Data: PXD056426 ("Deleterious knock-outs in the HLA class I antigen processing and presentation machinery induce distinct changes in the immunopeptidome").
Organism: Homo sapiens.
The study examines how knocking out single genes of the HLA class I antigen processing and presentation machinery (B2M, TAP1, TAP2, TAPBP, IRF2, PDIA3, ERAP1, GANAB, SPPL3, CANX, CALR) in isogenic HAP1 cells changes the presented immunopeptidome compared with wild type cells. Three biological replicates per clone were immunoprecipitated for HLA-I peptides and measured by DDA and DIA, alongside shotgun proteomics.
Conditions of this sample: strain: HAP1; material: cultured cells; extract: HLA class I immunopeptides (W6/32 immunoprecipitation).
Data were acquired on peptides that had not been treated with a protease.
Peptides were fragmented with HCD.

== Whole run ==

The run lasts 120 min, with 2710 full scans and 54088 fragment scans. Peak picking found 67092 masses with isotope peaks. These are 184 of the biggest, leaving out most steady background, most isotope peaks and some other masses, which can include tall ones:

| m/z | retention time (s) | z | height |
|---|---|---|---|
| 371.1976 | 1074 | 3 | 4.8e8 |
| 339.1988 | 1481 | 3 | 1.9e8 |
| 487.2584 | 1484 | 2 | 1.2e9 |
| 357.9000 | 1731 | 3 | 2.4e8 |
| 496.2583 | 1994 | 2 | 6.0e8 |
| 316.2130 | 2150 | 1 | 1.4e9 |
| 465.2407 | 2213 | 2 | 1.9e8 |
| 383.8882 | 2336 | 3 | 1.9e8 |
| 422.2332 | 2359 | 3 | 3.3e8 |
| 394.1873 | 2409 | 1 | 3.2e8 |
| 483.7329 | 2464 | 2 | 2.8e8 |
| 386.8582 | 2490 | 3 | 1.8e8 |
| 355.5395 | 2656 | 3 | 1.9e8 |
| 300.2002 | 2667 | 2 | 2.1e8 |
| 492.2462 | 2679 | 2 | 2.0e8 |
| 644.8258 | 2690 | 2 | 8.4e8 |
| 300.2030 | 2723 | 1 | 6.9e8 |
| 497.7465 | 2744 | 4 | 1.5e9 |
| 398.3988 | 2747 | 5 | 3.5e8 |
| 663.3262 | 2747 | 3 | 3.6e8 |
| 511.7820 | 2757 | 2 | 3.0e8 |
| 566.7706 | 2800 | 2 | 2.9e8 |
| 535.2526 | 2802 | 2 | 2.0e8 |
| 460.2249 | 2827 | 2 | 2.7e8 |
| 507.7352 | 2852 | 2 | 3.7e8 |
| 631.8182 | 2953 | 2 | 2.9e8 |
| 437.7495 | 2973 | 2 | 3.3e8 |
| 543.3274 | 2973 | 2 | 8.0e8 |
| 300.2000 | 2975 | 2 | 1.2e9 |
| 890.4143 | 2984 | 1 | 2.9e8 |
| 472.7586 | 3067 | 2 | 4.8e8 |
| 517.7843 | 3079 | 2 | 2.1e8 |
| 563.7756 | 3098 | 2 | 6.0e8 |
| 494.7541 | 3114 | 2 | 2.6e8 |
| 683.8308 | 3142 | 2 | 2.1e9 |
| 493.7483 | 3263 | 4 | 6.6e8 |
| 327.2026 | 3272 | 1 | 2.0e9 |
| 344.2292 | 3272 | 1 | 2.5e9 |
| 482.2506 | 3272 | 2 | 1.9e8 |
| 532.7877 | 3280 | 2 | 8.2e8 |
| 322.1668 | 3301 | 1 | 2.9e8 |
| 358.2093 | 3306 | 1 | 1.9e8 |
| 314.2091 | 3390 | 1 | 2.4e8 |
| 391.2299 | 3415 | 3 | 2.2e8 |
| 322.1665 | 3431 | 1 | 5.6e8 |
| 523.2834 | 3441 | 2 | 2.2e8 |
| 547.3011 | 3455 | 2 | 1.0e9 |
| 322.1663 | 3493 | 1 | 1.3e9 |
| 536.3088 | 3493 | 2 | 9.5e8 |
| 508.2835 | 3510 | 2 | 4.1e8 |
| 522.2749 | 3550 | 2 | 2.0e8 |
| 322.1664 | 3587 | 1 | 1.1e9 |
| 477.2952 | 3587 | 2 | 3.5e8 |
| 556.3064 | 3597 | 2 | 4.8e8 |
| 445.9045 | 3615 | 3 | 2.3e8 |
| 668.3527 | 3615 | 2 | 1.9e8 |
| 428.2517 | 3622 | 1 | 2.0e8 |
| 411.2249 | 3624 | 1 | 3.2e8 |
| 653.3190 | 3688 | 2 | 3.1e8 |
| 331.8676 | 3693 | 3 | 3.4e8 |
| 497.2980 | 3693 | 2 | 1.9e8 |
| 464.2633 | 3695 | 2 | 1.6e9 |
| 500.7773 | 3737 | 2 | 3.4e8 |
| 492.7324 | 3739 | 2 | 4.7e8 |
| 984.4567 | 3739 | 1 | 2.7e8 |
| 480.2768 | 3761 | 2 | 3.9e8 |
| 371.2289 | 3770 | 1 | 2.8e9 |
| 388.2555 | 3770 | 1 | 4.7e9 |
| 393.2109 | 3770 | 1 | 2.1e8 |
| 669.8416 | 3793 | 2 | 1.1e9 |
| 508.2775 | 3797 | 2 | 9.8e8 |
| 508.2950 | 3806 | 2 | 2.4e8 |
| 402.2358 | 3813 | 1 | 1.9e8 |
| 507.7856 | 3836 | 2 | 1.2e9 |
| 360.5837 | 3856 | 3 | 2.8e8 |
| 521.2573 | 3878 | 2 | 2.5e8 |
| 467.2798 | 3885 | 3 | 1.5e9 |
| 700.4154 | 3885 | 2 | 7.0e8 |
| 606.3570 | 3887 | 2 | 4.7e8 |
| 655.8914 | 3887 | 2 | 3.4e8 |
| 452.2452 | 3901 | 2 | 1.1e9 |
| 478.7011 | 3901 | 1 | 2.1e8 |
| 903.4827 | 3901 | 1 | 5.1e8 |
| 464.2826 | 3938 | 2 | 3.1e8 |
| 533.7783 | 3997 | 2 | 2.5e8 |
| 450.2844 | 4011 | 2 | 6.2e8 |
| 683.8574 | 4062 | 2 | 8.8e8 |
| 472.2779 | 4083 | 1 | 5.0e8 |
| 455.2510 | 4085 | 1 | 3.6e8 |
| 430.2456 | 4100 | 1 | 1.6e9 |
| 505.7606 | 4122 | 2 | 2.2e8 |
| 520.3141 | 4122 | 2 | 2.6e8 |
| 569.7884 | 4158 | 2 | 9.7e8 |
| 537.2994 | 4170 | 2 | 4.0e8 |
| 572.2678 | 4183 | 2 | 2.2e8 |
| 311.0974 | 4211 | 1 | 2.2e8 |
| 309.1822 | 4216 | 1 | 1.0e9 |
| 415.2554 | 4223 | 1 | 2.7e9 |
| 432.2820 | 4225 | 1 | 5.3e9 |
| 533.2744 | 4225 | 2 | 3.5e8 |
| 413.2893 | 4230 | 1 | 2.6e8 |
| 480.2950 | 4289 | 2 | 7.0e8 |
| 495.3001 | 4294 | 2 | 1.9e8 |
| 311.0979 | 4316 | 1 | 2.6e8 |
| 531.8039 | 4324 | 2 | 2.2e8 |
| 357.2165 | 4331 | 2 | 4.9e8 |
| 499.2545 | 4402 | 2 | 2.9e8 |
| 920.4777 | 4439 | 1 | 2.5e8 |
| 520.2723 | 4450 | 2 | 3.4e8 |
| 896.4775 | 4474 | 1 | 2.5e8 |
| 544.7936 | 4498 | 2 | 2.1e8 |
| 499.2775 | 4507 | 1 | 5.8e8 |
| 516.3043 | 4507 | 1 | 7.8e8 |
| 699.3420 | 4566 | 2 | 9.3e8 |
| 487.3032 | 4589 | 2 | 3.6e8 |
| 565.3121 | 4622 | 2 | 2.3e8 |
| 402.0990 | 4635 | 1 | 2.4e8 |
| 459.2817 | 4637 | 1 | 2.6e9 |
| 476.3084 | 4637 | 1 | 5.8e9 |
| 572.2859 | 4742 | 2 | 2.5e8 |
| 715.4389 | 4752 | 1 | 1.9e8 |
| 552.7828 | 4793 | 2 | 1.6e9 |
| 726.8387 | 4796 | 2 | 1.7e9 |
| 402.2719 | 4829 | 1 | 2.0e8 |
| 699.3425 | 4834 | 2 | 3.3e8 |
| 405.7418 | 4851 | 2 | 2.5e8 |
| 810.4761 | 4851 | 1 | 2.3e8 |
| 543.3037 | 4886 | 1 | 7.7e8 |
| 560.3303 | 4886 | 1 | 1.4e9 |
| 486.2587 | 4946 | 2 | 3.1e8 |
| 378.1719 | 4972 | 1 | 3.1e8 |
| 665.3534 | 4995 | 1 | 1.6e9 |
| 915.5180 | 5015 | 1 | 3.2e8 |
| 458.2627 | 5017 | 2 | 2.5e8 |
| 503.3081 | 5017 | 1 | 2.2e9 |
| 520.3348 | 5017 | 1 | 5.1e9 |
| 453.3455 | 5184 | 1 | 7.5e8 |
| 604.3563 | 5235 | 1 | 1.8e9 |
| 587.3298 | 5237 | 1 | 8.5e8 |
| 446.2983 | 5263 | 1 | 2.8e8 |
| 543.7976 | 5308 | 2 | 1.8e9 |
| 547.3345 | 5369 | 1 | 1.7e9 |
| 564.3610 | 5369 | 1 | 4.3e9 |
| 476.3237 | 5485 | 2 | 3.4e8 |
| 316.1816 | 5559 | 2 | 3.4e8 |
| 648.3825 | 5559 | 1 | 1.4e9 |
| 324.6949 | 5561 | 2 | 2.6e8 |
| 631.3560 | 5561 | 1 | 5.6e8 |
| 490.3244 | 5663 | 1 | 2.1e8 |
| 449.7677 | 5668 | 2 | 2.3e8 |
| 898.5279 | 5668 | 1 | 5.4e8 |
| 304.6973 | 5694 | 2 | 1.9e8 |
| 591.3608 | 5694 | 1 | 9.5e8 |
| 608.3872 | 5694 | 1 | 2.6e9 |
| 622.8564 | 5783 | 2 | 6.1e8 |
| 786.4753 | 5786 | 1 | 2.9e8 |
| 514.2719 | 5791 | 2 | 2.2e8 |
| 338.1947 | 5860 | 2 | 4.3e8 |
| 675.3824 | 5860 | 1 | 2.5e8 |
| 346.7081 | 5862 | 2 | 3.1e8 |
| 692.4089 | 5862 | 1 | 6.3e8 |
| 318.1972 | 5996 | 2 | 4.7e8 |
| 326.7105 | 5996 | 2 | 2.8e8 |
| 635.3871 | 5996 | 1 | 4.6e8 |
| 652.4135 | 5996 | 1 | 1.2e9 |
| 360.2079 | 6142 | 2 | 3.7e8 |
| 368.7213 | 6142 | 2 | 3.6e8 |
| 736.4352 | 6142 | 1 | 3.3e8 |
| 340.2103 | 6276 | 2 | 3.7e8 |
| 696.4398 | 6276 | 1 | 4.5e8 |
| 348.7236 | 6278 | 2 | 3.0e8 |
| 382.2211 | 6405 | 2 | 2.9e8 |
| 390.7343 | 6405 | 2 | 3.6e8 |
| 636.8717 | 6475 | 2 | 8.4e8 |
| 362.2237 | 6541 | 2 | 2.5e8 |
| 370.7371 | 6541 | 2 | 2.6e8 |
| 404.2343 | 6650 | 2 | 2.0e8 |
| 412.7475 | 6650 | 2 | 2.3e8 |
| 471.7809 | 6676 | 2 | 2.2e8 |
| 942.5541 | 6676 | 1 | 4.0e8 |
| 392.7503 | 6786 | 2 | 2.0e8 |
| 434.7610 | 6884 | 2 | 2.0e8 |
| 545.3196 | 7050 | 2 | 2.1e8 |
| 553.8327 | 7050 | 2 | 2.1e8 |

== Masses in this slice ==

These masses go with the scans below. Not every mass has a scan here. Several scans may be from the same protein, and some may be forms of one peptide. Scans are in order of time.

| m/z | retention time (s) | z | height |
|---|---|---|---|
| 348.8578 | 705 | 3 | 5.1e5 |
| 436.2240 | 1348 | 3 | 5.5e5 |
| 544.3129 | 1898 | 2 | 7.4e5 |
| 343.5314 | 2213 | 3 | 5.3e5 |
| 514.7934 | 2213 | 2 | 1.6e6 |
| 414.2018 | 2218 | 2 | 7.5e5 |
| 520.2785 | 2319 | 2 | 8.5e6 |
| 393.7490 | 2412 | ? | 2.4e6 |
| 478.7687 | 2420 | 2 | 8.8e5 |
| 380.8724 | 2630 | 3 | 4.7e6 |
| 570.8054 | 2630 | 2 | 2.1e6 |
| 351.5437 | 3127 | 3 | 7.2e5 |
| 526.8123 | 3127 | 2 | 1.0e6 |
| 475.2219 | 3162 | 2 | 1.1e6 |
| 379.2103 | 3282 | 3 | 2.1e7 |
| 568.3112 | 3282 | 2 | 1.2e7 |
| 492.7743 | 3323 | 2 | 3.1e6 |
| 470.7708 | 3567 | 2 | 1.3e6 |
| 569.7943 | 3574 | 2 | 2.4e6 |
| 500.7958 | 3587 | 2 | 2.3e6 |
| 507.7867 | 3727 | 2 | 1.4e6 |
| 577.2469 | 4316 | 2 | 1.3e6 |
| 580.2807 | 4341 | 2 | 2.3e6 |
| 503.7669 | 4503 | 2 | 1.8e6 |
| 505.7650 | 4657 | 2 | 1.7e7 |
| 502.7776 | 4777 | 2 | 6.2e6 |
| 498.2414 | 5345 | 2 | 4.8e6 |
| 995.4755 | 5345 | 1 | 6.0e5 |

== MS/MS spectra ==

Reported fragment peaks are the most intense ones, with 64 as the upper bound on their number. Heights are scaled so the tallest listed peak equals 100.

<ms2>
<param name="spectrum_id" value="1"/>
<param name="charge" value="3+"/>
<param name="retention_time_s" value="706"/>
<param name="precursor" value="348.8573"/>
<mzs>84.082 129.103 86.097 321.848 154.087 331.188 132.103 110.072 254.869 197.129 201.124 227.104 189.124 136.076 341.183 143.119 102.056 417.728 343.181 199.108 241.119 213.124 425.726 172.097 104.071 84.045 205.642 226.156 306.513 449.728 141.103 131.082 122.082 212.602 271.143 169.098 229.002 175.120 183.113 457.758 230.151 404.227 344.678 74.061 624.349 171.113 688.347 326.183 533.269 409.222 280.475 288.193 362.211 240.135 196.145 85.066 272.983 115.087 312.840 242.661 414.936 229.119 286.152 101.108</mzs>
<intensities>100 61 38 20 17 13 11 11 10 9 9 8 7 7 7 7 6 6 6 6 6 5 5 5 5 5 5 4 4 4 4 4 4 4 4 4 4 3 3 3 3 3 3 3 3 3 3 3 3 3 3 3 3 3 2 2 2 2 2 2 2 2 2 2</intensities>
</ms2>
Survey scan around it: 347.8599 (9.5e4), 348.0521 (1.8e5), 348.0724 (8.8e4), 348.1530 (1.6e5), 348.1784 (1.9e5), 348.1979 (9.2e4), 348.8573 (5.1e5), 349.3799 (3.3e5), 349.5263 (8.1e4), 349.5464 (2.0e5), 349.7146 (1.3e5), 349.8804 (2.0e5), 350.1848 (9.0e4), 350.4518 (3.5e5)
Leading candidate: KEVSKM[+15.9949]HGL (0.99)
What each peak is: {"immonium E-H2O": 84.045, "immonium K-NH3": 84.082, "immonium L/I": 86.097, "a1": 101.108, "immonium E": 102.056, "immonium H": 110.072, "y1": 132.103, "y2-H2O": 171.113, "y2": 189.124, "a2": 230.151, "b2-H2O": 240.135, "b2-NH3": 241.119, "y3": 326.183, "p-NH3³⁺": 343.181, "y6²⁺": 344.678, "y4-CH4SO": 409.222, "y8-H2O²⁺": 449.728, "y6-CH4SO": 624.349, "y6": 688.347}

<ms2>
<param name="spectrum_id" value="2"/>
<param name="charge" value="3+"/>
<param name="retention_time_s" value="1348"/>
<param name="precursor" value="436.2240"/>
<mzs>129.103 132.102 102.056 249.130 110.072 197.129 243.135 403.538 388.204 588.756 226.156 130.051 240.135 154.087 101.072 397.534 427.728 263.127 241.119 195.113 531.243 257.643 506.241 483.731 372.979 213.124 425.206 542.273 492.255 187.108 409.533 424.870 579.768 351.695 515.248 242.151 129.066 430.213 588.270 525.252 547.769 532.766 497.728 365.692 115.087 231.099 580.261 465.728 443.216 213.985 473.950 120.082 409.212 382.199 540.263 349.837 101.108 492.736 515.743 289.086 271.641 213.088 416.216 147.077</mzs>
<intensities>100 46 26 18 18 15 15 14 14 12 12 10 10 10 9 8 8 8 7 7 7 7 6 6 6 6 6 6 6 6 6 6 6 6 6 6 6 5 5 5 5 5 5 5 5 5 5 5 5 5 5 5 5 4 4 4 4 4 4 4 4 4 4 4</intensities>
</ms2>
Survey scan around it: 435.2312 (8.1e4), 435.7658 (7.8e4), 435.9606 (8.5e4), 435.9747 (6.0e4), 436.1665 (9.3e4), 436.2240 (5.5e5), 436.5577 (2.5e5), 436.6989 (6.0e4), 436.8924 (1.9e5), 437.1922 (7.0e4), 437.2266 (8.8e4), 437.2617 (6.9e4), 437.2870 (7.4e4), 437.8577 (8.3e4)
Leading candidate: KEFHM[+15.9949]KTEQL (0.90)
What each peak is: {"immonium Q": 101.072, "a1": 101.108, "immonium E": 102.056, "immonium H": 110.072, "immonium F": 120.082, "y1": 132.102, "b2-H2O": 240.135, "b2-NH3": 241.119, "y2-H2O": 242.151, "y2-NH3": 243.135, "b4-NH3²⁺": 263.127, "b4²⁺": 271.641, "b6²⁺": 409.212, "p-H2O³⁺": 430.213, "y7-NH3²⁺": 443.216, "b8-H2O²⁺": 515.248, "b8-NH3²⁺": 515.743, "y8²⁺": 525.252, "b4": 542.273, "b9-NH3²⁺": 579.768, "b9²⁺": 588.270}

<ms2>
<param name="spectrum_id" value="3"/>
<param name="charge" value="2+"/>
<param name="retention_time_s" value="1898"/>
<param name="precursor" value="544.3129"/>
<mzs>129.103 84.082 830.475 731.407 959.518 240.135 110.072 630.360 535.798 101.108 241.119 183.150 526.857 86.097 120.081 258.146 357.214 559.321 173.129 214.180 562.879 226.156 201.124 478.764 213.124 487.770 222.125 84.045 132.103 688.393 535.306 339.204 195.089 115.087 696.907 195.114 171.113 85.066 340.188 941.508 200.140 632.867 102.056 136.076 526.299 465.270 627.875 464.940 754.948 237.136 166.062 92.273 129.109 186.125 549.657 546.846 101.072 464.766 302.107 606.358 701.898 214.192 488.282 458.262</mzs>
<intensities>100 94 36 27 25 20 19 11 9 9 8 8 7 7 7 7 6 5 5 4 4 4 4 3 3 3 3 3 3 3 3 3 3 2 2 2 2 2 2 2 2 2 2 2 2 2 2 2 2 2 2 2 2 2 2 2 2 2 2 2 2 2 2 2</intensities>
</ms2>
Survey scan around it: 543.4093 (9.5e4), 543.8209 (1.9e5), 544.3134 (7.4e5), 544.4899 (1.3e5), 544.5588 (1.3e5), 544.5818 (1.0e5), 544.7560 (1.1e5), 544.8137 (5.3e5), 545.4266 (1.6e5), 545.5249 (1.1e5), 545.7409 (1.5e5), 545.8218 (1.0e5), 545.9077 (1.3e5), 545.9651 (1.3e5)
Leading candidate: KEVTAAREAL (0.99)
What each peak is: {"immonium E-H2O": 84.045, "immonium K-NH3": 84.082, "immonium L/I": 86.097, "a1": 101.108, "immonium E": 102.056, "y1": 132.103, "b2-H2O": 240.135, "b2-NH3": 241.119, "b2": 258.146, "b3-H2O": 339.204, "b3-NH3": 340.188, "b3": 357.214, "b4": 458.262, "b9²⁺": 478.764, "y4": 488.282, "p-H2O²⁺": 535.306, "p-NH3²⁺": 535.798, "y5": 559.321, "y6": 630.360, "y7": 731.407, "y8": 830.475, "y9-H2O": 941.508, "y9": 959.518}

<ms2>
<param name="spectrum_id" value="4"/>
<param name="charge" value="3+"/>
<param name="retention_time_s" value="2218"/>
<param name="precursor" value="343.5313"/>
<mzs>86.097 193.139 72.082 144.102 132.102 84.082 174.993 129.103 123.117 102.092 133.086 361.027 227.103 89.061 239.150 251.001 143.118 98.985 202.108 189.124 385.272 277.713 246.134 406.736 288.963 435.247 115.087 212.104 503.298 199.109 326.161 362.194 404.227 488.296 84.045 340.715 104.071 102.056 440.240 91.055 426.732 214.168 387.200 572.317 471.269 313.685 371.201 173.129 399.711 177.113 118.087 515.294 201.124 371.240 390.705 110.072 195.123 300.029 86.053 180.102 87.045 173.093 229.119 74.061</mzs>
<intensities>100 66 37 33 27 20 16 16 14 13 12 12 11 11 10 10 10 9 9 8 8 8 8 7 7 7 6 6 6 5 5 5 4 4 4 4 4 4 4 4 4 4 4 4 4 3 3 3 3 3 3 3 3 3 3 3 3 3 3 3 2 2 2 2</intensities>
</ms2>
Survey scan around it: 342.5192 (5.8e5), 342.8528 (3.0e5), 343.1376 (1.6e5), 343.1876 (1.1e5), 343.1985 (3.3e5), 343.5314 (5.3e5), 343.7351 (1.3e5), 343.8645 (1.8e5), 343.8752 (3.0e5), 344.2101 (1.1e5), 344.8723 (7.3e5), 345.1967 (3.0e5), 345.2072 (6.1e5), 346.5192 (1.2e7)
Leading candidate: RETKPEVGL (0.95)
What each peak is: {"immonium V": 72.082, "immonium T": 74.061, "immonium E-H2O": 84.045, "immonium K-NH3": 84.082, "immonium L/I": 86.097, "immonium E": 102.056, "y1": 132.102, "y2": 189.124, "b6-H2O²⁺": 362.194, "b6²⁺": 371.201, "b3": 387.200, "b8-H2O²⁺": 440.240, "b4": 515.294}

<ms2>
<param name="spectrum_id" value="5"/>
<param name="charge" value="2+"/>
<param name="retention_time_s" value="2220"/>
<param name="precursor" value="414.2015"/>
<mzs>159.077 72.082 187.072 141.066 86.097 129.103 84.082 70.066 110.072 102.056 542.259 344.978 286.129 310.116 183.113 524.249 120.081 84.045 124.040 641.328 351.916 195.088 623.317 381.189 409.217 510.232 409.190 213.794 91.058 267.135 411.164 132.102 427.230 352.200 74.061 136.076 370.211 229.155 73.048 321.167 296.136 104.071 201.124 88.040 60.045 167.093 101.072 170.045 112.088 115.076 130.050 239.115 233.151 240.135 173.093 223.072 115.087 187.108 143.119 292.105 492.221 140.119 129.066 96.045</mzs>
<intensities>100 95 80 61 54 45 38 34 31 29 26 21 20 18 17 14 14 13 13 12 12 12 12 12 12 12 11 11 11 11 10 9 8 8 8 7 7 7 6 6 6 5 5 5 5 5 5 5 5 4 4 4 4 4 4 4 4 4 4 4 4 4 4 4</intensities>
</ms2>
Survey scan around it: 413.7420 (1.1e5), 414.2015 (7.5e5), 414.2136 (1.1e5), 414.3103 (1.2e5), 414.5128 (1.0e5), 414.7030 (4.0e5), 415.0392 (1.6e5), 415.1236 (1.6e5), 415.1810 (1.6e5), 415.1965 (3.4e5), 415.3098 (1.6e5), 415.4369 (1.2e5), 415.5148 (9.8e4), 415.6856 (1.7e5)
Leading candidate: GEVDGHTI (0.99)
What each peak is: {"immonium V": 72.082, "immonium T": 74.061, "immonium E-H2O": 84.045, "immonium L/I": 86.097, "immonium D": 88.040, "immonium E": 102.056, "immonium H": 110.072, "y1": 132.102, "a2": 159.077, "int. GH-CO": 167.093, "b2": 187.072, "int. GH": 195.088, "y2": 233.151, "int. HT": 239.115, "int. GHT": 296.136, "int. DGH": 310.116, "y6²⁺": 321.167, "y3-H2O": 352.200, "y3": 370.211, "y4-H2O": 409.217, "int. DGHT": 411.164, "y4": 427.230, "y5-H2O": 524.249, "y5": 542.259, "y6-H2O": 623.317, "y6": 641.328}

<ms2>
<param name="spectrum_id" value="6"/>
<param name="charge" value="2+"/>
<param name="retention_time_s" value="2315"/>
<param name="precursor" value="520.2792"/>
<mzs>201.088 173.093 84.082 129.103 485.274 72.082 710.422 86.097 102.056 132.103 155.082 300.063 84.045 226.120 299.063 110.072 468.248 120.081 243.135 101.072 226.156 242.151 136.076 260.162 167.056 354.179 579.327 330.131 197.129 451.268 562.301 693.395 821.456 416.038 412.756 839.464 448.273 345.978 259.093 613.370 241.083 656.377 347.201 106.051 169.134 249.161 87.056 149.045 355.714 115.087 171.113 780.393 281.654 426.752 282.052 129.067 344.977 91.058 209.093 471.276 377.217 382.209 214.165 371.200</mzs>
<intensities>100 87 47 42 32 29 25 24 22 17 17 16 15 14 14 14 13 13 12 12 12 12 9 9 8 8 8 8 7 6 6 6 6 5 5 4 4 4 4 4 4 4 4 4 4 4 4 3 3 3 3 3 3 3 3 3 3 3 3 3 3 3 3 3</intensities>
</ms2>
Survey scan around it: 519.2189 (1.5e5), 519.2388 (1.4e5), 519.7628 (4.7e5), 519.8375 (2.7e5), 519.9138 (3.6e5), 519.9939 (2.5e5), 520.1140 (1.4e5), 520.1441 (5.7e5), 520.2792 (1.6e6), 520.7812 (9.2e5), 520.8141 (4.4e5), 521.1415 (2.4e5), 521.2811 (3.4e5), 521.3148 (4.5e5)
Leading candidate: AEEPKPQQL (0.99)
What each peak is: {"immonium E-H2O": 84.045, "immonium K-NH3": 84.082, "immonium L/I": 86.097, "immonium Q": 101.072, "immonium E": 102.056, "y1": 132.103, "a2": 173.093, "b2": 201.088, "int. PQ": 226.120, "int. PK": 226.156, "int. EE-H2O": 241.083, "y2-H2O": 242.151, "y2-NH3": 243.135, "int. EE": 259.093, "y2": 260.162, "b3": 330.131, "y6-NH3²⁺": 347.201, "int. PQQ": 354.179, "y6²⁺": 355.714, "int. PKPQ": 451.268, "y4-NH3": 468.248, "y4": 485.274, "int. PKPQQ": 579.327, "y5": 613.370, "y6-NH3": 693.395, "y6": 710.422, "b7": 780.393, "y7-H2O": 821.456, "y7": 839.464}

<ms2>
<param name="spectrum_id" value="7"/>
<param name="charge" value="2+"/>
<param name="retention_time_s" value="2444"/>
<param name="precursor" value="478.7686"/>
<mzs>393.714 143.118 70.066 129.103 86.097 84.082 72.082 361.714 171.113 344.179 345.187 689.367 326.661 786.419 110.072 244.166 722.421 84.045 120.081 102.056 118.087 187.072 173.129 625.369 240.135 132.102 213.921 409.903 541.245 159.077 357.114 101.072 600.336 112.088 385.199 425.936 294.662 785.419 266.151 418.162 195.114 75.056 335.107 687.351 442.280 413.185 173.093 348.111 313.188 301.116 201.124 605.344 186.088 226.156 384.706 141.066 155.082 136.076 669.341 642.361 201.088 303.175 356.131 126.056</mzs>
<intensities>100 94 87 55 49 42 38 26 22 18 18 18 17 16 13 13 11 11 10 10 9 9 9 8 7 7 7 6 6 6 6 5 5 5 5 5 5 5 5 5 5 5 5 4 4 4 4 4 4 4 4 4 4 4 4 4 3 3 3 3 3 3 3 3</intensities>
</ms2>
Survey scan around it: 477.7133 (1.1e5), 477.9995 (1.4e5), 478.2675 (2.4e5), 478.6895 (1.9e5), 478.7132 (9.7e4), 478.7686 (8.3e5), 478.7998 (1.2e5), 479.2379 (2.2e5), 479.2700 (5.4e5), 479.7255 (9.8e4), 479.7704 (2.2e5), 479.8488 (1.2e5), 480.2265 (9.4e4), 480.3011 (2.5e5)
Leading candidate: GLPPAM[+15.9949]QKV (0.80)
What each peak is: {"immonium P": 70.066, "immonium V": 72.082, "immonium Q-NH3": 84.045, "immonium K-NH3": 84.082, "immonium L/I": 86.097, "immonium Q": 101.072, "y1": 118.087, "a2": 143.118, "b2": 171.113, "int. PP": 195.114, "int. PPA": 266.151, "y6-CH4SO²⁺": 313.188, "y6²⁺": 345.187, "y7-CH4SO²⁺": 361.714, "y7-NH3²⁺": 385.199, "y7²⁺": 393.714, "int. PPAM[+15.9949]": 413.185, "int. PPAM[+15.9949]Q": 541.245, "y6-CH4SO": 625.369, "int. PPAM[+15.9949]QK": 669.341, "y6": 689.367, "y7-CH4SO": 722.421, "y7": 786.419}

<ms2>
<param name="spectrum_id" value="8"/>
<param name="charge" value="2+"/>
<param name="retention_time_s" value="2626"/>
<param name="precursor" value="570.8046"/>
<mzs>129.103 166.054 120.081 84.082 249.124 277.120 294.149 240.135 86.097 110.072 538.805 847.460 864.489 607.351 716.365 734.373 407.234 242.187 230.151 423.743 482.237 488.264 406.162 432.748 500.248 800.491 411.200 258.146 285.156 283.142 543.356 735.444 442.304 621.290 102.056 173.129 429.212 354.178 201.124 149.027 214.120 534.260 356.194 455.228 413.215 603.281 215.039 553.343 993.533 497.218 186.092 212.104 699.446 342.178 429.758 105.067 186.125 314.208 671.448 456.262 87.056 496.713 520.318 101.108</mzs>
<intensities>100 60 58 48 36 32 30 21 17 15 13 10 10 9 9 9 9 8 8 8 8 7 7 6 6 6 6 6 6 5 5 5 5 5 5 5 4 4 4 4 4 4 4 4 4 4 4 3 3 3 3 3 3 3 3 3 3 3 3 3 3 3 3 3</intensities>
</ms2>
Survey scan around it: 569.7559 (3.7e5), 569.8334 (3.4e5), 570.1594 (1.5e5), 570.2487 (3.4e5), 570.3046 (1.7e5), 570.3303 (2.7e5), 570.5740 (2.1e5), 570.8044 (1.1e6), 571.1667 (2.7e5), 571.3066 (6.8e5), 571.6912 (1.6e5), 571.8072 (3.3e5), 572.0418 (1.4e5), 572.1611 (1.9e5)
Leading candidate: FEEKSIIKM[+15.9949] (0.99)
What each peak is: {"immonium K-NH3": 84.082, "immonium L/I": 86.097, "immonium K": 101.108, "immonium E": 102.056, "immonium F": 120.081, "y1": 166.054, "int. SI-CO": 173.129, "int. SI": 201.124, "y2-CH4SO": 230.151, "int. EK-H2O": 240.135, "int. IK": 242.187, "a2": 249.124, "int. EK": 258.146, "b2": 277.120, "y2": 294.149, "int. SII": 314.208, "b3": 406.162, "y3": 407.234, "y7-H2O²⁺": 423.743, "y7²⁺": 432.748, "int. KSII": 442.304, "y8-H2O²⁺": 488.264, "y4": 520.318, "b4": 534.260, "p-CH4SO²⁺": 538.805, "y5-CH4SO": 543.356, "b5-H2O": 603.281, "y5": 607.351, "b5": 621.290, "y6-CH4SO": 671.448, "b6-H2O": 716.365, "b6": 734.373, "y6": 735.444, "y7-CH4SO": 800.491, "b7": 847.460, "y7": 864.489, "y8": 993.533}

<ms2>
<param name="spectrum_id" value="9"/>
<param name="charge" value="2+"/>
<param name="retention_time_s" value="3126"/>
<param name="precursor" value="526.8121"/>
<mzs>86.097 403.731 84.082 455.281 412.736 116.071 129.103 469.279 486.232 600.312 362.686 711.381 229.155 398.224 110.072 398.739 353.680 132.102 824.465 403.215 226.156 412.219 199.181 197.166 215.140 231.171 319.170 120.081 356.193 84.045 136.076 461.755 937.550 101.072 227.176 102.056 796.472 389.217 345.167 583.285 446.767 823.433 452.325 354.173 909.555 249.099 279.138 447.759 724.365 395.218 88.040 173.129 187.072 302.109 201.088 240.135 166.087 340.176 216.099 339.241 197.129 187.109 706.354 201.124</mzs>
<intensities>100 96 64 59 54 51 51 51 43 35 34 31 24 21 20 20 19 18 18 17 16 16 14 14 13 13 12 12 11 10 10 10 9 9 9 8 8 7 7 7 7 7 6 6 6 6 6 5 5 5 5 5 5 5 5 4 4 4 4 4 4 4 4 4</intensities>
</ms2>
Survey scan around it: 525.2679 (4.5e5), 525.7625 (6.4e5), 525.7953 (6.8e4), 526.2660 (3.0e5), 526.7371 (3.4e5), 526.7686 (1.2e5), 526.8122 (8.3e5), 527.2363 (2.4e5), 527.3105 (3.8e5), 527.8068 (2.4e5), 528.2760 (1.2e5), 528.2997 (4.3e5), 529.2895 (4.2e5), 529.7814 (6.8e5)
Leading candidate: REAEPKLLP (0.99)
What each peak is: {"immonium E-H2O": 84.045, "immonium K-NH3": 84.082, "immonium L/I": 86.097, "immonium E": 102.056, "y1": 116.071, "int. LL-CO": 199.181, "int. EA": 201.088, "int. PK": 226.156, "int. LL": 227.176, "y2": 229.155, "int. PKL": 339.241, "b6²⁺": 356.193, "b7-H2O²⁺": 403.731, "b7²⁺": 412.736, "y4-H2O": 452.325, "b8²⁺": 469.279, "b4": 486.232, "b5": 583.285, "b6": 711.381, "a7": 796.472, "b7": 824.465, "a8": 909.555, "b8": 937.550}

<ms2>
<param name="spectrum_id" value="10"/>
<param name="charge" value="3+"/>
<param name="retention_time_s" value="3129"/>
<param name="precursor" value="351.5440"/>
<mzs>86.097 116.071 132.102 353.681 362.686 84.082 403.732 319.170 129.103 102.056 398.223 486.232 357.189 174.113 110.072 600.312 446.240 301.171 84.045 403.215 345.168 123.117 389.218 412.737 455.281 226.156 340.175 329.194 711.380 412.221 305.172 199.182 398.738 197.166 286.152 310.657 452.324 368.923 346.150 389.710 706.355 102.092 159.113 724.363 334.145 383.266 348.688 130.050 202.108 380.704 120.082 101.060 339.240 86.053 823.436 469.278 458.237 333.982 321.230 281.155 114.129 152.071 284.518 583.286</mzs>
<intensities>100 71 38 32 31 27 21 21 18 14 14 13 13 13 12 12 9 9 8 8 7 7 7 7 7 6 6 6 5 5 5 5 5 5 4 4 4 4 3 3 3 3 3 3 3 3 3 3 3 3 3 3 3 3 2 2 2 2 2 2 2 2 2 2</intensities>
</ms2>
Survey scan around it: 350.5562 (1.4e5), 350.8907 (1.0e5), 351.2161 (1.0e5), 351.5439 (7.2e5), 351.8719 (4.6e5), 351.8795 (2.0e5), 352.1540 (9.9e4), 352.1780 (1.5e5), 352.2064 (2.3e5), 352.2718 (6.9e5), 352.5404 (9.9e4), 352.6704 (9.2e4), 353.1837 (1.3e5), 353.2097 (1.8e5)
Same neutral mass as scan 9, at another charge and at about the same time. The peaks in common include that scan's b4, b5, b6, b7²⁺, b8²⁺ and y1.
Leading candidate: REAEPKLLP (0.99)
What each peak is: {"immonium E-H2O": 84.045, "immonium K-NH3": 84.082, "immonium L/I": 86.097, "immonium E": 102.056, "y1": 116.071, "b2": 286.152, "a3": 329.194, "int. PKL": 339.240, "b3": 357.189, "b7-H2O²⁺": 403.732, "b7²⁺": 412.737, "y4-H2O": 452.324, "a4": 458.237, "b8²⁺": 469.278, "b4": 486.232, "b5": 583.286, "b6": 711.380}

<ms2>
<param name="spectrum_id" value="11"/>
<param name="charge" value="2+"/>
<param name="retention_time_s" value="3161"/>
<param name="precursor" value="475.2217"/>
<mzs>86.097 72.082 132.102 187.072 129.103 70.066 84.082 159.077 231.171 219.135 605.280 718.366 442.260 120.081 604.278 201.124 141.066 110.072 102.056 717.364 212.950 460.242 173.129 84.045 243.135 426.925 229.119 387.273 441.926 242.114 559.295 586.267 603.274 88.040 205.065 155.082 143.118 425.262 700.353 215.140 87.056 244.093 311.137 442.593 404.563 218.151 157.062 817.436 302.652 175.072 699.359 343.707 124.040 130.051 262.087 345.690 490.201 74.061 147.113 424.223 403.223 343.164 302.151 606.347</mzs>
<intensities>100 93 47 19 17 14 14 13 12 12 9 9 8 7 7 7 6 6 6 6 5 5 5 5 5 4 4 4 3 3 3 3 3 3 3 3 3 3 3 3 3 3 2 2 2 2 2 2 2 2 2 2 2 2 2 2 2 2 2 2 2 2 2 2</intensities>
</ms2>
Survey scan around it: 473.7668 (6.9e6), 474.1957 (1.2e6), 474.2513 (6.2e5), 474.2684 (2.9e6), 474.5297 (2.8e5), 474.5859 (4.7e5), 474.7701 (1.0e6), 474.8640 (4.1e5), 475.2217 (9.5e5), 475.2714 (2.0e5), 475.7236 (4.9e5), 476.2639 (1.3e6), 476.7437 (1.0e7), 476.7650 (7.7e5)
Leading candidate: GEVGM[+15.9949]GPSSL (0.99)
What each peak is: {"immonium P": 70.066, "immonium V": 72.082, "immonium E-H2O": 84.045, "immonium L/I": 86.097, "immonium E": 102.056, "y1": 132.102, "int. GP": 155.082, "int. SS-H2O": 157.062, "a2": 159.077, "int. SS": 175.072, "b2": 187.072, "y2-H2O": 201.124, "int. GM[+15.9949]": 205.065, "y2": 219.135, "int. EV": 229.119, "int. GPS": 242.114, "int. GM[+15.9949]G": 262.087, "b4": 343.164, "y4": 403.223, "y5": 460.242, "b5": 490.201}

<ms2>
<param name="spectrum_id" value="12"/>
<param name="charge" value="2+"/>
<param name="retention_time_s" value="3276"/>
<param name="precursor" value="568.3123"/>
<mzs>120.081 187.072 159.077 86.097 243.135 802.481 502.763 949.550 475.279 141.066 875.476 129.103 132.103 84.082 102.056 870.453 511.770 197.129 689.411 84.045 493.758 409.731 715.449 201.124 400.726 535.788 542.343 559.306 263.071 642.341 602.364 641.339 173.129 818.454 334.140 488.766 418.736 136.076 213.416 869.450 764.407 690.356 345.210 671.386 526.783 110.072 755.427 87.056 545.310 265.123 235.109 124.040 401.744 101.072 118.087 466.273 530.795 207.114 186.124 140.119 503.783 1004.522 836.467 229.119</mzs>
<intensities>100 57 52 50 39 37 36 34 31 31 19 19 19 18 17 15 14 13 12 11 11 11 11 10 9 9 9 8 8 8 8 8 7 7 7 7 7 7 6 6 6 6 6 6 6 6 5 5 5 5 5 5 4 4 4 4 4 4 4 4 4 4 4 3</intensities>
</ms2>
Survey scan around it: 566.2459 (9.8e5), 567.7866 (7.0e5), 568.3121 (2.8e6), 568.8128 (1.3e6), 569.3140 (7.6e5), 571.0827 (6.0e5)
Leading candidate: GEFSLRGKEL (0.98)
What each peak is: {"immonium E-H2O": 84.045, "immonium K-NH3": 84.082, "immonium L/I": 86.097, "immonium E": 102.056, "immonium F": 120.081, "y1": 132.103, "a2": 159.077, "int. SL-CO": 173.129, "int. GK": 186.124, "b2": 187.072, "int. SL": 201.124, "int. FS-CO": 207.114, "int. FS": 235.109, "y2-H2O": 243.135, "b3": 334.140, "y7²⁺": 401.744, "y8-H2O²⁺": 466.273, "y8²⁺": 475.279, "b9-H2O²⁺": 493.758, "b9²⁺": 502.763, "y9-H2O²⁺": 530.795, "p-H2O²⁺": 559.306, "y5": 602.364, "b6": 690.356, "y6": 715.449, "y7": 802.481, "b8": 875.476, "y8": 949.550, "b9": 1004.522}

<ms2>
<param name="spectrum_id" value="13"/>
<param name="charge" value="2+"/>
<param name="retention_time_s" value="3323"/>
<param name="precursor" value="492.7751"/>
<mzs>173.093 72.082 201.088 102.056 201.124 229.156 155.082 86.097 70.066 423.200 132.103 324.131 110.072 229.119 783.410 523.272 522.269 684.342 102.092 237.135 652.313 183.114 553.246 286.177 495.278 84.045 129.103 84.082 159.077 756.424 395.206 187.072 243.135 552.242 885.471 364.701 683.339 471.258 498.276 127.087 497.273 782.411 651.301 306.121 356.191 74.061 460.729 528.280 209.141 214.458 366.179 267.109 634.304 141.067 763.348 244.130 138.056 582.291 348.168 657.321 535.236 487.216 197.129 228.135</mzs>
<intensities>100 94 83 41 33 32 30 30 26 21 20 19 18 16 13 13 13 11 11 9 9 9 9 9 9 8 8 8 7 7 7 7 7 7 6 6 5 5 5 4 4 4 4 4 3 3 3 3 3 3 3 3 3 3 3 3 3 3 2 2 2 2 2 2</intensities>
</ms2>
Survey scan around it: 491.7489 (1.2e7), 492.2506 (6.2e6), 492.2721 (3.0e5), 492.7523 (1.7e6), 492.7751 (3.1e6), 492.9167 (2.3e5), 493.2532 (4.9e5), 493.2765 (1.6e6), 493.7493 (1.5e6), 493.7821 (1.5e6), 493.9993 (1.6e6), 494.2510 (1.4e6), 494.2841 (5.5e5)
Leading candidate: VEDKNIGPL (0.99)
What each peak is: {"immonium P": 70.066, "immonium V": 72.082, "immonium E-H2O": 84.045, "immonium K-NH3": 84.082, "immonium L/I": 86.097, "immonium E": 102.056, "y1": 132.103, "a2": 201.124, "b2": 229.119, "y2": 229.156, "y3": 286.177, "int. DKNI": 471.258, "int. EDKN": 487.216, "y7": 756.424, "y8": 885.471}

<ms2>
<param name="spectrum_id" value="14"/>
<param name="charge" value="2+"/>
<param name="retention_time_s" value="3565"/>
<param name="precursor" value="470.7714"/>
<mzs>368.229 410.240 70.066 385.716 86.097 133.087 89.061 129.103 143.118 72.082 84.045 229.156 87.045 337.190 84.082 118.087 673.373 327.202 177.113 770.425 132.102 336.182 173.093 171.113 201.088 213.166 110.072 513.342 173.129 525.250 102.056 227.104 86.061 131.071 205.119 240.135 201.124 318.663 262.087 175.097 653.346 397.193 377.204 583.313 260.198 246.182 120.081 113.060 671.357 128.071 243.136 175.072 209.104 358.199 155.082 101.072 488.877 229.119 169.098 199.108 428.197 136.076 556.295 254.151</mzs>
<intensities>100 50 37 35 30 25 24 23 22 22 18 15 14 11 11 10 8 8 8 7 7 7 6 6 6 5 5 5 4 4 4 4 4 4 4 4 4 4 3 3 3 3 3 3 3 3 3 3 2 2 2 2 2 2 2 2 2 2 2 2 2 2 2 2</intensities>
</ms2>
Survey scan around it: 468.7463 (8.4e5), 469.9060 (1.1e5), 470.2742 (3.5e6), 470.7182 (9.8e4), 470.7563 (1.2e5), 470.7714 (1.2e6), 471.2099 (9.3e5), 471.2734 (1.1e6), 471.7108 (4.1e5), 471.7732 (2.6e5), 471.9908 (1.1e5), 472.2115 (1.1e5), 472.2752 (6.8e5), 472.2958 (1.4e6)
Leading candidate: GLPPAMQKV (0.95)
What each peak is: {"immonium P": 70.066, "immonium V": 72.082, "immonium Q-NH3": 84.045, "immonium K-NH3": 84.082, "immonium L/I": 86.097, "immonium Q": 101.072, "y1": 118.087, "a2": 143.118, "b2": 171.113, "y2-NH3": 229.156, "y2": 246.182, "y6²⁺": 337.190, "y7-NH3²⁺": 377.204, "y7²⁺": 385.716, "int. PPAM": 397.193, "int. PAMQ": 428.197, "int. PPAMQ": 525.250, "int. PAMQK": 556.295, "int. PPAMQK": 653.346, "y6": 673.373, "y7": 770.425}

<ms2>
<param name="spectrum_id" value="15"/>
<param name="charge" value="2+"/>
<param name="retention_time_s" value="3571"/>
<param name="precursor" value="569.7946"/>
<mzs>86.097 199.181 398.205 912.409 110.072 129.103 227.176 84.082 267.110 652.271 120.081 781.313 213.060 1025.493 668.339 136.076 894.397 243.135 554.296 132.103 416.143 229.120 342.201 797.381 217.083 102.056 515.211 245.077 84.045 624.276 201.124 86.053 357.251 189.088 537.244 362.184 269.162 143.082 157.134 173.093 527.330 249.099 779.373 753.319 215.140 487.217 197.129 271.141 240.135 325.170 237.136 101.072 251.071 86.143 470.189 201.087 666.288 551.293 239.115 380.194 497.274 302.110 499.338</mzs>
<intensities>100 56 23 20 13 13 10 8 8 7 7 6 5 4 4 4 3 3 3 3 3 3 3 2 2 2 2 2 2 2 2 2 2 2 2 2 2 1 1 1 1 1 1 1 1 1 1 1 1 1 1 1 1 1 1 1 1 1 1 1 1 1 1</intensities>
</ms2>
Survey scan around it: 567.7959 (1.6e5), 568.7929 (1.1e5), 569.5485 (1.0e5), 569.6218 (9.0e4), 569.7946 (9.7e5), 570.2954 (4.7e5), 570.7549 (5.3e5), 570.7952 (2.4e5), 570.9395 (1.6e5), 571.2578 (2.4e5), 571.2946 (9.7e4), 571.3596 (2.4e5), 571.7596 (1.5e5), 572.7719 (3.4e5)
Leading candidate: IIDENGVHEL (0.99)
What each peak is: {"immonium E-H2O": 84.045, "immonium L/I": 86.097, "immonium E": 102.056, "immonium H": 110.072, "y1": 132.103, "a2": 199.181, "int. ID-CO": 201.124, "int. DE-CO": 217.083, "b2": 227.176, "int. ID": 229.120, "int. VH": 237.136, "int. HE-CO": 239.115, "y2-H2O": 243.135, "int. DE": 245.077, "int. HE-H2O": 249.099, "int. HE": 267.110, "int. NGV": 271.141, "b3": 342.201, "y3-H2O": 380.194, "y3": 398.205, "int. DENG": 416.143, "y4": 497.274, "y5": 554.296, "y6": 668.339, "y7-H2O": 779.373, "y7": 797.381, "y8-H2O": 894.397, "y8": 912.409, "y9": 1025.493}

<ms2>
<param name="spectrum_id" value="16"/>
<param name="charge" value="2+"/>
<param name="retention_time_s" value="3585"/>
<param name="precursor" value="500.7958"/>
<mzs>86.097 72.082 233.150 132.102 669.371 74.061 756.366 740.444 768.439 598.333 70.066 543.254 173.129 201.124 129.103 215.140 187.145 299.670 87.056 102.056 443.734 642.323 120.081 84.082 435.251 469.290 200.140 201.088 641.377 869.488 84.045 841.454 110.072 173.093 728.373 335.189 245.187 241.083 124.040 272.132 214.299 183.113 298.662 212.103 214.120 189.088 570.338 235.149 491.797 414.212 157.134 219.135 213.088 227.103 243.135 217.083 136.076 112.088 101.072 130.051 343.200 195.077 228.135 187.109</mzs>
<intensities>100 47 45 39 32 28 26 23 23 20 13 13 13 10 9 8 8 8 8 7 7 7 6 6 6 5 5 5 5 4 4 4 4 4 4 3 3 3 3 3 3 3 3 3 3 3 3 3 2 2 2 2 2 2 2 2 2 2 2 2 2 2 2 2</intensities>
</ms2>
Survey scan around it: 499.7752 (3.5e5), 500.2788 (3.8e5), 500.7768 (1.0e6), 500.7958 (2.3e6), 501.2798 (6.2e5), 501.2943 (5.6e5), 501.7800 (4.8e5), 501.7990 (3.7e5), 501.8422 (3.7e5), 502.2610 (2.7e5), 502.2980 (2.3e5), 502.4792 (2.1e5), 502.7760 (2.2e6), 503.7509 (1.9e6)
Leading candidate: RLAQEAVTL (0.99)
What each peak is: {"immonium V": 72.082, "immonium T": 74.061, "immonium E-H2O": 84.045, "immonium L/I": 86.097, "immonium Q": 101.072, "immonium E": 102.056, "immonium R-NH3": 112.088, "y1": 132.102, "int. EA-CO": 173.093, "int. VT-CO": 173.129, "int. VT-H2O": 183.113, "int. EA": 201.088, "int. VT": 201.124, "y2-H2O": 215.140, "y2": 233.150, "b4²⁺": 235.149, "b5²⁺": 299.670, "b6²⁺": 335.189, "b8²⁺": 435.251, "b4": 469.290, "a5": 570.338, "b5": 598.333, "a6": 641.377, "b6": 669.371, "a7": 740.444, "b7": 768.439, "b8": 869.488}

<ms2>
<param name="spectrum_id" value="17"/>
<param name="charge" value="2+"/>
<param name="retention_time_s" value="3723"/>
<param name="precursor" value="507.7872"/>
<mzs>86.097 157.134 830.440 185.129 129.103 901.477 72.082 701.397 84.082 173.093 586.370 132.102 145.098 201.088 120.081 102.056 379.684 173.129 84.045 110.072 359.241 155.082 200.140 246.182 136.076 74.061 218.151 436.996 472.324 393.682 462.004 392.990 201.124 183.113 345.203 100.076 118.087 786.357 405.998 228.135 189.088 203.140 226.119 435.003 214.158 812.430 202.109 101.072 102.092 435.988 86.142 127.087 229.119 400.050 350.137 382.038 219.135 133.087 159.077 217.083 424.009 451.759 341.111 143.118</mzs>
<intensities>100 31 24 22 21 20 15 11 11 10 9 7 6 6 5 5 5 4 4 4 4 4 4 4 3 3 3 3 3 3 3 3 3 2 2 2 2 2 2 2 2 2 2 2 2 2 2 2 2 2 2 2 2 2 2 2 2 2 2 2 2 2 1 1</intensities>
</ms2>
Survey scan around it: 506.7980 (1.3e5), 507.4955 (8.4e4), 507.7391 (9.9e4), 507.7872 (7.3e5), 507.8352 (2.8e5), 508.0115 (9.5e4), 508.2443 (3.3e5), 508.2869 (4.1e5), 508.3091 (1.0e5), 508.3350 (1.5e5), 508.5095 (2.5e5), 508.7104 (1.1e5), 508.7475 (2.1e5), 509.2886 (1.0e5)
Leading candidate: IAEDNLRAL (0.98)
What each peak is: {"immonium E-H2O": 84.045, "immonium L/I": 86.097, "immonium E": 102.056, "y1": 132.102, "a2": 157.134, "int. AE-CO": 173.093, "b2": 185.129, "int. NL-CO": 200.140, "int. AE": 201.088, "y2": 203.140, "int. NL": 228.135, "y3": 359.241, "y4": 472.324, "y5": 586.370, "y6": 701.397, "b7": 812.430, "y7": 830.440, "y8": 901.477}

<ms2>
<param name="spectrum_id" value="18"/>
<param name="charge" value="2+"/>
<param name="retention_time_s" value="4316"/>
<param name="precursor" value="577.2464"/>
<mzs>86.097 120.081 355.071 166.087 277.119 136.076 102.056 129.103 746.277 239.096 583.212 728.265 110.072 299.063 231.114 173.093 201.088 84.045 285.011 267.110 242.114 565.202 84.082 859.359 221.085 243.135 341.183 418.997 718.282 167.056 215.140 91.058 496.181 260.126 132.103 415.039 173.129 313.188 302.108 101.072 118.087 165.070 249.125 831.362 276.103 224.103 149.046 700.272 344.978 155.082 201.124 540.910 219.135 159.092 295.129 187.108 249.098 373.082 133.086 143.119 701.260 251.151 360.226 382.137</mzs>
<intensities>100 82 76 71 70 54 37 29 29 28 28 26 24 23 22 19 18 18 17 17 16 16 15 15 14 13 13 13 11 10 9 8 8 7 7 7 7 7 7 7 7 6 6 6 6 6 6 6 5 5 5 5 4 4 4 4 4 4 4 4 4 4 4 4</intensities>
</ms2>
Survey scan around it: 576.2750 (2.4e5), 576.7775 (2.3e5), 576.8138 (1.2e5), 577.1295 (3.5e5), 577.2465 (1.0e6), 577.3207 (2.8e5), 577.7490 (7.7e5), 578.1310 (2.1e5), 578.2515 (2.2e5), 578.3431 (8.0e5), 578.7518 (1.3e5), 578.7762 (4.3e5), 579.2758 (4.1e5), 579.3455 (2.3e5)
Leading candidate: HEDNSYIEF (0.99)
What each peak is: {"immonium E-H2O": 84.045, "immonium L/I": 86.097, "immonium E": 102.056, "immonium H": 110.072, "immonium F": 120.081, "immonium Y": 136.076, "y1": 166.087, "int. IE-CO": 215.140, "int. IE": 243.135, "b2-H2O": 249.098, "b2": 267.110, "y2-H2O": 277.119, "y2": 295.129, "b3": 382.137, "b4": 496.181, "b5-H2O": 565.202, "b5": 583.212, "a6": 718.282, "b6-H2O": 728.265, "b6": 746.277, "a7": 831.362, "b7": 859.359}

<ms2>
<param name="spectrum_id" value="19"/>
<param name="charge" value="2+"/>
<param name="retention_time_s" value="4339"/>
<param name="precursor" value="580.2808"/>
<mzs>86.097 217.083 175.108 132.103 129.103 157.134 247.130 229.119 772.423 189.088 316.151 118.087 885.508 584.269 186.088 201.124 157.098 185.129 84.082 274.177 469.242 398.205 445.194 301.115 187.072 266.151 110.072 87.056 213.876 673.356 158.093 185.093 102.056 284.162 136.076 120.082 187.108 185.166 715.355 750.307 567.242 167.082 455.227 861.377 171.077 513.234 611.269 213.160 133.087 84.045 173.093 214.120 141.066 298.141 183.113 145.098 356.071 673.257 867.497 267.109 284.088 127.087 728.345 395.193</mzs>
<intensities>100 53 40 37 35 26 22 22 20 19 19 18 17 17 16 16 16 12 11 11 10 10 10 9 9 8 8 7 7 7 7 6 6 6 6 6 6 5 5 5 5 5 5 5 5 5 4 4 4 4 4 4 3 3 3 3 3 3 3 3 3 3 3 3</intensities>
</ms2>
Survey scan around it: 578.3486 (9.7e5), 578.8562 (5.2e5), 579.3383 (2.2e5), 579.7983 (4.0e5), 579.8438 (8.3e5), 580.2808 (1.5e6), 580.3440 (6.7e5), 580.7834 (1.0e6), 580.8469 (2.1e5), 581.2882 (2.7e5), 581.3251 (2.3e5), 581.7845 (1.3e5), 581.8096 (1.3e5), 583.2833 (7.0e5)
Leading candidate: SEVEPSVNADL (0.99)
What each peak is: {"immonium E-H2O": 84.045, "immonium L/I": 86.097, "immonium N": 87.056, "immonium E": 102.056, "y1": 132.103, "a2": 189.088, "b2": 217.083, "y2-H2O": 229.119, "y2": 247.130, "int. PSV-H2O": 266.151, "int. PSV": 284.162, "b3-H2O": 298.141, "int. NAD": 301.115, "b3": 316.151, "int. PSVN": 398.205, "b4": 445.194, "int. PSVNA": 469.242, "int. PSVNAD": 584.269, "b6-H2O": 611.269, "b7": 728.345}

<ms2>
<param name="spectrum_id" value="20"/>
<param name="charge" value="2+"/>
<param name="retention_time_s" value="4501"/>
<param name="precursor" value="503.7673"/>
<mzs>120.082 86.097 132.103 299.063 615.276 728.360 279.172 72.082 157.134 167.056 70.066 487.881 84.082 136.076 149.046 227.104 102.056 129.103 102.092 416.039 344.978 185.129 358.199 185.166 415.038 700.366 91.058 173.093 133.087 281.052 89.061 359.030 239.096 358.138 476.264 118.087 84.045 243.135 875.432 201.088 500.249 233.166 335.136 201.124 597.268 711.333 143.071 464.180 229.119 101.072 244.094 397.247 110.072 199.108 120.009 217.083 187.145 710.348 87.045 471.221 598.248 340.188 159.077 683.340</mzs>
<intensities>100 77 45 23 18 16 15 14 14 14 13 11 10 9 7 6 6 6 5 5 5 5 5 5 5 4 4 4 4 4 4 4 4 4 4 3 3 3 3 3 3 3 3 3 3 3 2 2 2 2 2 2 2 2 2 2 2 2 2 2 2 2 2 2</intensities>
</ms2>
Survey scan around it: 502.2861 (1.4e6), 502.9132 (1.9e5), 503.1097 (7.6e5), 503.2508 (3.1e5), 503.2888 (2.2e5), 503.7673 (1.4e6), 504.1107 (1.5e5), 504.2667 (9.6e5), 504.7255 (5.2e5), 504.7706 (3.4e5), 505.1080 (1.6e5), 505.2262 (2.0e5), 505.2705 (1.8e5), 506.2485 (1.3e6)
Leading candidate: KENGADIFL (0.99)
What each peak is: {"immonium E-H2O": 84.045, "immonium K-NH3": 84.082, "immonium L/I": 86.097, "immonium E": 102.056, "immonium F": 120.082, "y1": 132.103, "int. DI-CO": 201.124, "int. DI": 229.119, "int. EN": 244.094, "y2": 279.172, "int. NGAD": 358.138, "b5": 500.249, "b6-H2O": 597.268, "b6-NH3": 598.248, "b6": 615.276, "a7": 700.366, "b7-H2O": 710.348, "b7-NH3": 711.333, "b7": 728.360, "b8": 875.432}

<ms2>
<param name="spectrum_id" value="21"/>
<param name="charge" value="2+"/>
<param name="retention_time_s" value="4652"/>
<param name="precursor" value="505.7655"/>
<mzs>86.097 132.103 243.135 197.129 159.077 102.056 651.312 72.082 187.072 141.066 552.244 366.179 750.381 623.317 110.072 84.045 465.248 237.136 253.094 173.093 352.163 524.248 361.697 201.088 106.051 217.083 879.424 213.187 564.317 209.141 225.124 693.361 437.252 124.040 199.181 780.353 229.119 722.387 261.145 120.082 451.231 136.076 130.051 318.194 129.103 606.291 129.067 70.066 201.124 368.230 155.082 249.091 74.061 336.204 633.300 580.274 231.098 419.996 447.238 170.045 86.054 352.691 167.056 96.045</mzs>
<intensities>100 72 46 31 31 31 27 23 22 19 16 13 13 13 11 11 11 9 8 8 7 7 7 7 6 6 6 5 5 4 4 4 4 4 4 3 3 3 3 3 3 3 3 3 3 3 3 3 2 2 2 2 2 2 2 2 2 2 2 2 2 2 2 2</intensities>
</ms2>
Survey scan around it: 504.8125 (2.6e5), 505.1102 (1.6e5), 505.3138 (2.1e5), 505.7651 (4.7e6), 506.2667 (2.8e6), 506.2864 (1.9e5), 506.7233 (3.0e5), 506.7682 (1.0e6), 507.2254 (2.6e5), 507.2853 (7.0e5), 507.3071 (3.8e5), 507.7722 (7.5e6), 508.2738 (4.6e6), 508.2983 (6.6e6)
Leading candidate: GELDHVVEI (0.99)
What each peak is: {"immonium V": 72.082, "immonium E-H2O": 84.045, "immonium L/I": 86.097, "immonium E": 102.056, "immonium H": 110.072, "y1": 132.103, "a2": 159.077, "b2": 187.072, "int. LD-CO": 201.124, "int. HV-CO": 209.141, "int. LD": 229.119, "int. HV": 237.136, "y2-H2O": 243.135, "int. DH": 253.094, "y2": 261.145, "int. HVV": 336.204, "int. DHV": 352.163, "int. LDH": 366.179, "int. DHVV": 451.231, "int. LDHV": 465.248, "a5": 524.248, "b5": 552.244, "a6": 623.317, "b6-H2O": 633.300, "b6": 651.312, "y6-H2O": 693.361, "a7": 722.387, "b7": 750.381, "b8": 879.424}

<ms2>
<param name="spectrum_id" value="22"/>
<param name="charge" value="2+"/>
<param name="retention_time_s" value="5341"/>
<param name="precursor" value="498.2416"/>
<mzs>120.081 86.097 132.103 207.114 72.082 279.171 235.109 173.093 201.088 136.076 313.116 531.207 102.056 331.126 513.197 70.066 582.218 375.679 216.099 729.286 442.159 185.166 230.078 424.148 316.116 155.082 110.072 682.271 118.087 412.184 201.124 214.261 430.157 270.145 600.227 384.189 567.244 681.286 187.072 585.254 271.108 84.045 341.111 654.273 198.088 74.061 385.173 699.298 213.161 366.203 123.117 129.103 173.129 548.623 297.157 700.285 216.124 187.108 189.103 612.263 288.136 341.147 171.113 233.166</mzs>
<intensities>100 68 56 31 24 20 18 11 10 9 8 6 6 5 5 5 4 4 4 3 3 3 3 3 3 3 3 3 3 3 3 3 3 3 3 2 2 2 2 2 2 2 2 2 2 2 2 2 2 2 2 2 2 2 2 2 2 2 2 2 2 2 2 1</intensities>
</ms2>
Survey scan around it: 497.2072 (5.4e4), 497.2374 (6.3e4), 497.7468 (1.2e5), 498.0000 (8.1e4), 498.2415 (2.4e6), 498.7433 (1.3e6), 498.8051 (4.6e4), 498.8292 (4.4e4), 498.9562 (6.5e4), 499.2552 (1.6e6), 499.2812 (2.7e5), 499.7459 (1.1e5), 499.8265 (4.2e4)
Leading candidate: AEDNTVSFL (0.99)
What each peak is: {"immonium V": 72.082, "immonium T": 74.061, "immonium E-H2O": 84.045, "immonium L/I": 86.097, "immonium E": 102.056, "immonium F": 120.081, "y1": 132.103, "a2": 173.093, "int. TV-CO": 173.129, "int. VS": 187.108, "int. NT-H2O": 198.088, "b2": 201.088, "int. TV": 201.124, "int. SF-CO": 207.114, "int. NT": 216.099, "int. DN": 230.078, "int. SF": 235.109, "y2": 279.171, "int. DNT-H2O": 313.116, "b3": 316.116, "int. DNT": 331.126, "y3": 366.203, "b4": 430.157, "b5-H2O": 513.197, "b5": 531.207, "b6-H2O": 612.263, "b7-H2O": 699.298, "b7-NH3": 700.285}

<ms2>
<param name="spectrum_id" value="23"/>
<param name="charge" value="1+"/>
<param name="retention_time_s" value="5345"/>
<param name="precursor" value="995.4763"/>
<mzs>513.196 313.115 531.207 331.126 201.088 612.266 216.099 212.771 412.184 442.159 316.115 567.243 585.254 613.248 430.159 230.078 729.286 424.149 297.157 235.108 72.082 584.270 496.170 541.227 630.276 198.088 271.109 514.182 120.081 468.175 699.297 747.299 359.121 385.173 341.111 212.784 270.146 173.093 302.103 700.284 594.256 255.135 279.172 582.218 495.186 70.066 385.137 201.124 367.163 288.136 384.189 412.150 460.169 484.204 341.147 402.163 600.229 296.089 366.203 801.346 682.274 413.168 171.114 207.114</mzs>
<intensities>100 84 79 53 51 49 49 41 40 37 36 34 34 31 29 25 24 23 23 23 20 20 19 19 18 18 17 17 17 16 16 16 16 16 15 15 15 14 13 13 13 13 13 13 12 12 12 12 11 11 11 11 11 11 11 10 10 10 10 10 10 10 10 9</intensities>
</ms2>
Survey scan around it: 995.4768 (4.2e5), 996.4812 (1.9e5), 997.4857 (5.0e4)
The same neutral mass as scan 22, in a different charge state and at about the same time. Recurring here: that scan's b2, b3, b4, b5, y2 and y3.
Leading candidate: AEDNTVSFL (0.99)
What each peak is: {"immonium V": 72.082, "immonium F": 120.081, "a2": 173.093, "b2": 201.088, "y2": 279.172, "int. DNT-H2O": 313.115, "b3": 316.115, "int. DNT": 331.126, "int. EDN-H2O": 341.111, "int. EDN": 359.121, "y3": 366.203, "a4": 402.163, "b4-H2O": 412.150, "b4": 430.159, "int. EDNT": 460.169, "b5-H2O": 513.196, "b5-NH3": 514.182, "b5": 531.207, "b6-H2O": 612.266, "b6-NH3": 613.248, "b6": 630.276, "b7-H2O": 699.297, "b7-NH3": 700.284}

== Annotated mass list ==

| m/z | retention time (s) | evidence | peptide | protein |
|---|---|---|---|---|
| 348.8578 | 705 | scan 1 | KEVSKM[+15.9949]HGL | RASL11A |
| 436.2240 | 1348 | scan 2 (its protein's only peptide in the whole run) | KEFHM[+15.9949]KTEQL | GPBP1L1 (rests on one peptide) |
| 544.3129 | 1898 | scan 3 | KEVTAAREAL | PRPF19 |
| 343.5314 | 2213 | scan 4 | RETKPEVGL | MYO9A |
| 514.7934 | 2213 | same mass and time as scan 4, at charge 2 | RETKPEVGL | MYO9A |
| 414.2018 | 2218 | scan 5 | GEVDGHTI | POGZ |
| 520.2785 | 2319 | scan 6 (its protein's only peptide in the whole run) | AEEPKPQQL | SETD1A (rests on one peptide) |
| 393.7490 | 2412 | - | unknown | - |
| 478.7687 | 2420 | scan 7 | GLPPAM[+15.9949]QKV (uncertain) | UBFD1, if the peptide is right |
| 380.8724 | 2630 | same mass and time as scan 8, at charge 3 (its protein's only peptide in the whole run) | FEEKSIIKM[+15.9949] | SCP2 (rests on one peptide) |
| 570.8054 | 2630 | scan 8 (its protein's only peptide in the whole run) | FEEKSIIKM[+15.9949] | SCP2 (rests on one peptide) |
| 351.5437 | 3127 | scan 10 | REAEPKLLP | TRIM33 |
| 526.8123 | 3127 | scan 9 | REAEPKLLP | TRIM33 |
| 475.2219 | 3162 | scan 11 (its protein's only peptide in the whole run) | GEVGM[+15.9949]GPSSL | ZNF627 (rests on one peptide) |
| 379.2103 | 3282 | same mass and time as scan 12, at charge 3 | GEFSLRGKEL | DHPS |
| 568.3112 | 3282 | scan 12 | GEFSLRGKEL | DHPS |
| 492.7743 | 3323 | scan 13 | VEDKNIGPL | NDUFS1 |
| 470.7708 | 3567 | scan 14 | GLPPAMQKV | UBFD1 |
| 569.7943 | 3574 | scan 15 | IIDENGVHEL | UAP1 |
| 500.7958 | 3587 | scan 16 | RLAQEAVTL | BIRC6 |
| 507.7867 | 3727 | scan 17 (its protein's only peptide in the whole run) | IAEDNLRAL | SLC44A1 (rests on one peptide) |
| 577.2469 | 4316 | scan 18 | HEDNSYIEF | MYO9A |
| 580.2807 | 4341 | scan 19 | SEVEPSVNADL | SCAF11 |
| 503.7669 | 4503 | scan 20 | KENGADIFL | BIRC6 |
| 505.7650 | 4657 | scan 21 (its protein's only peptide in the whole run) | GELDHVVEI | CDCA4 (rests on one peptide) |
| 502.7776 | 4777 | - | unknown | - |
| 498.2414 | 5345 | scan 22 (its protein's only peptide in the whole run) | AEDNTVSFL | CD36 (rests on one peptide) |
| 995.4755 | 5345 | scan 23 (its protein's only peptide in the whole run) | AEDNTVSFL | CD36 (rests on one peptide) |

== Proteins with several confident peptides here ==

- Scans 4 and 18: 2 peptides of Unconventional myosin-IXa (MYO9A, B2RTY4). These scans cover residues 632-640 and 1167-1175 of its 2548 residues.
- Scans 16 and 20: 2 peptides of Dual E2 ubiquitin-conjugating enzyme/E3 ubiquitin-protein ligase BIRC6 (BIRC6, Q9NR09). These scans cover residues 2677-2685 and 4577-4585 of its 4857 residues.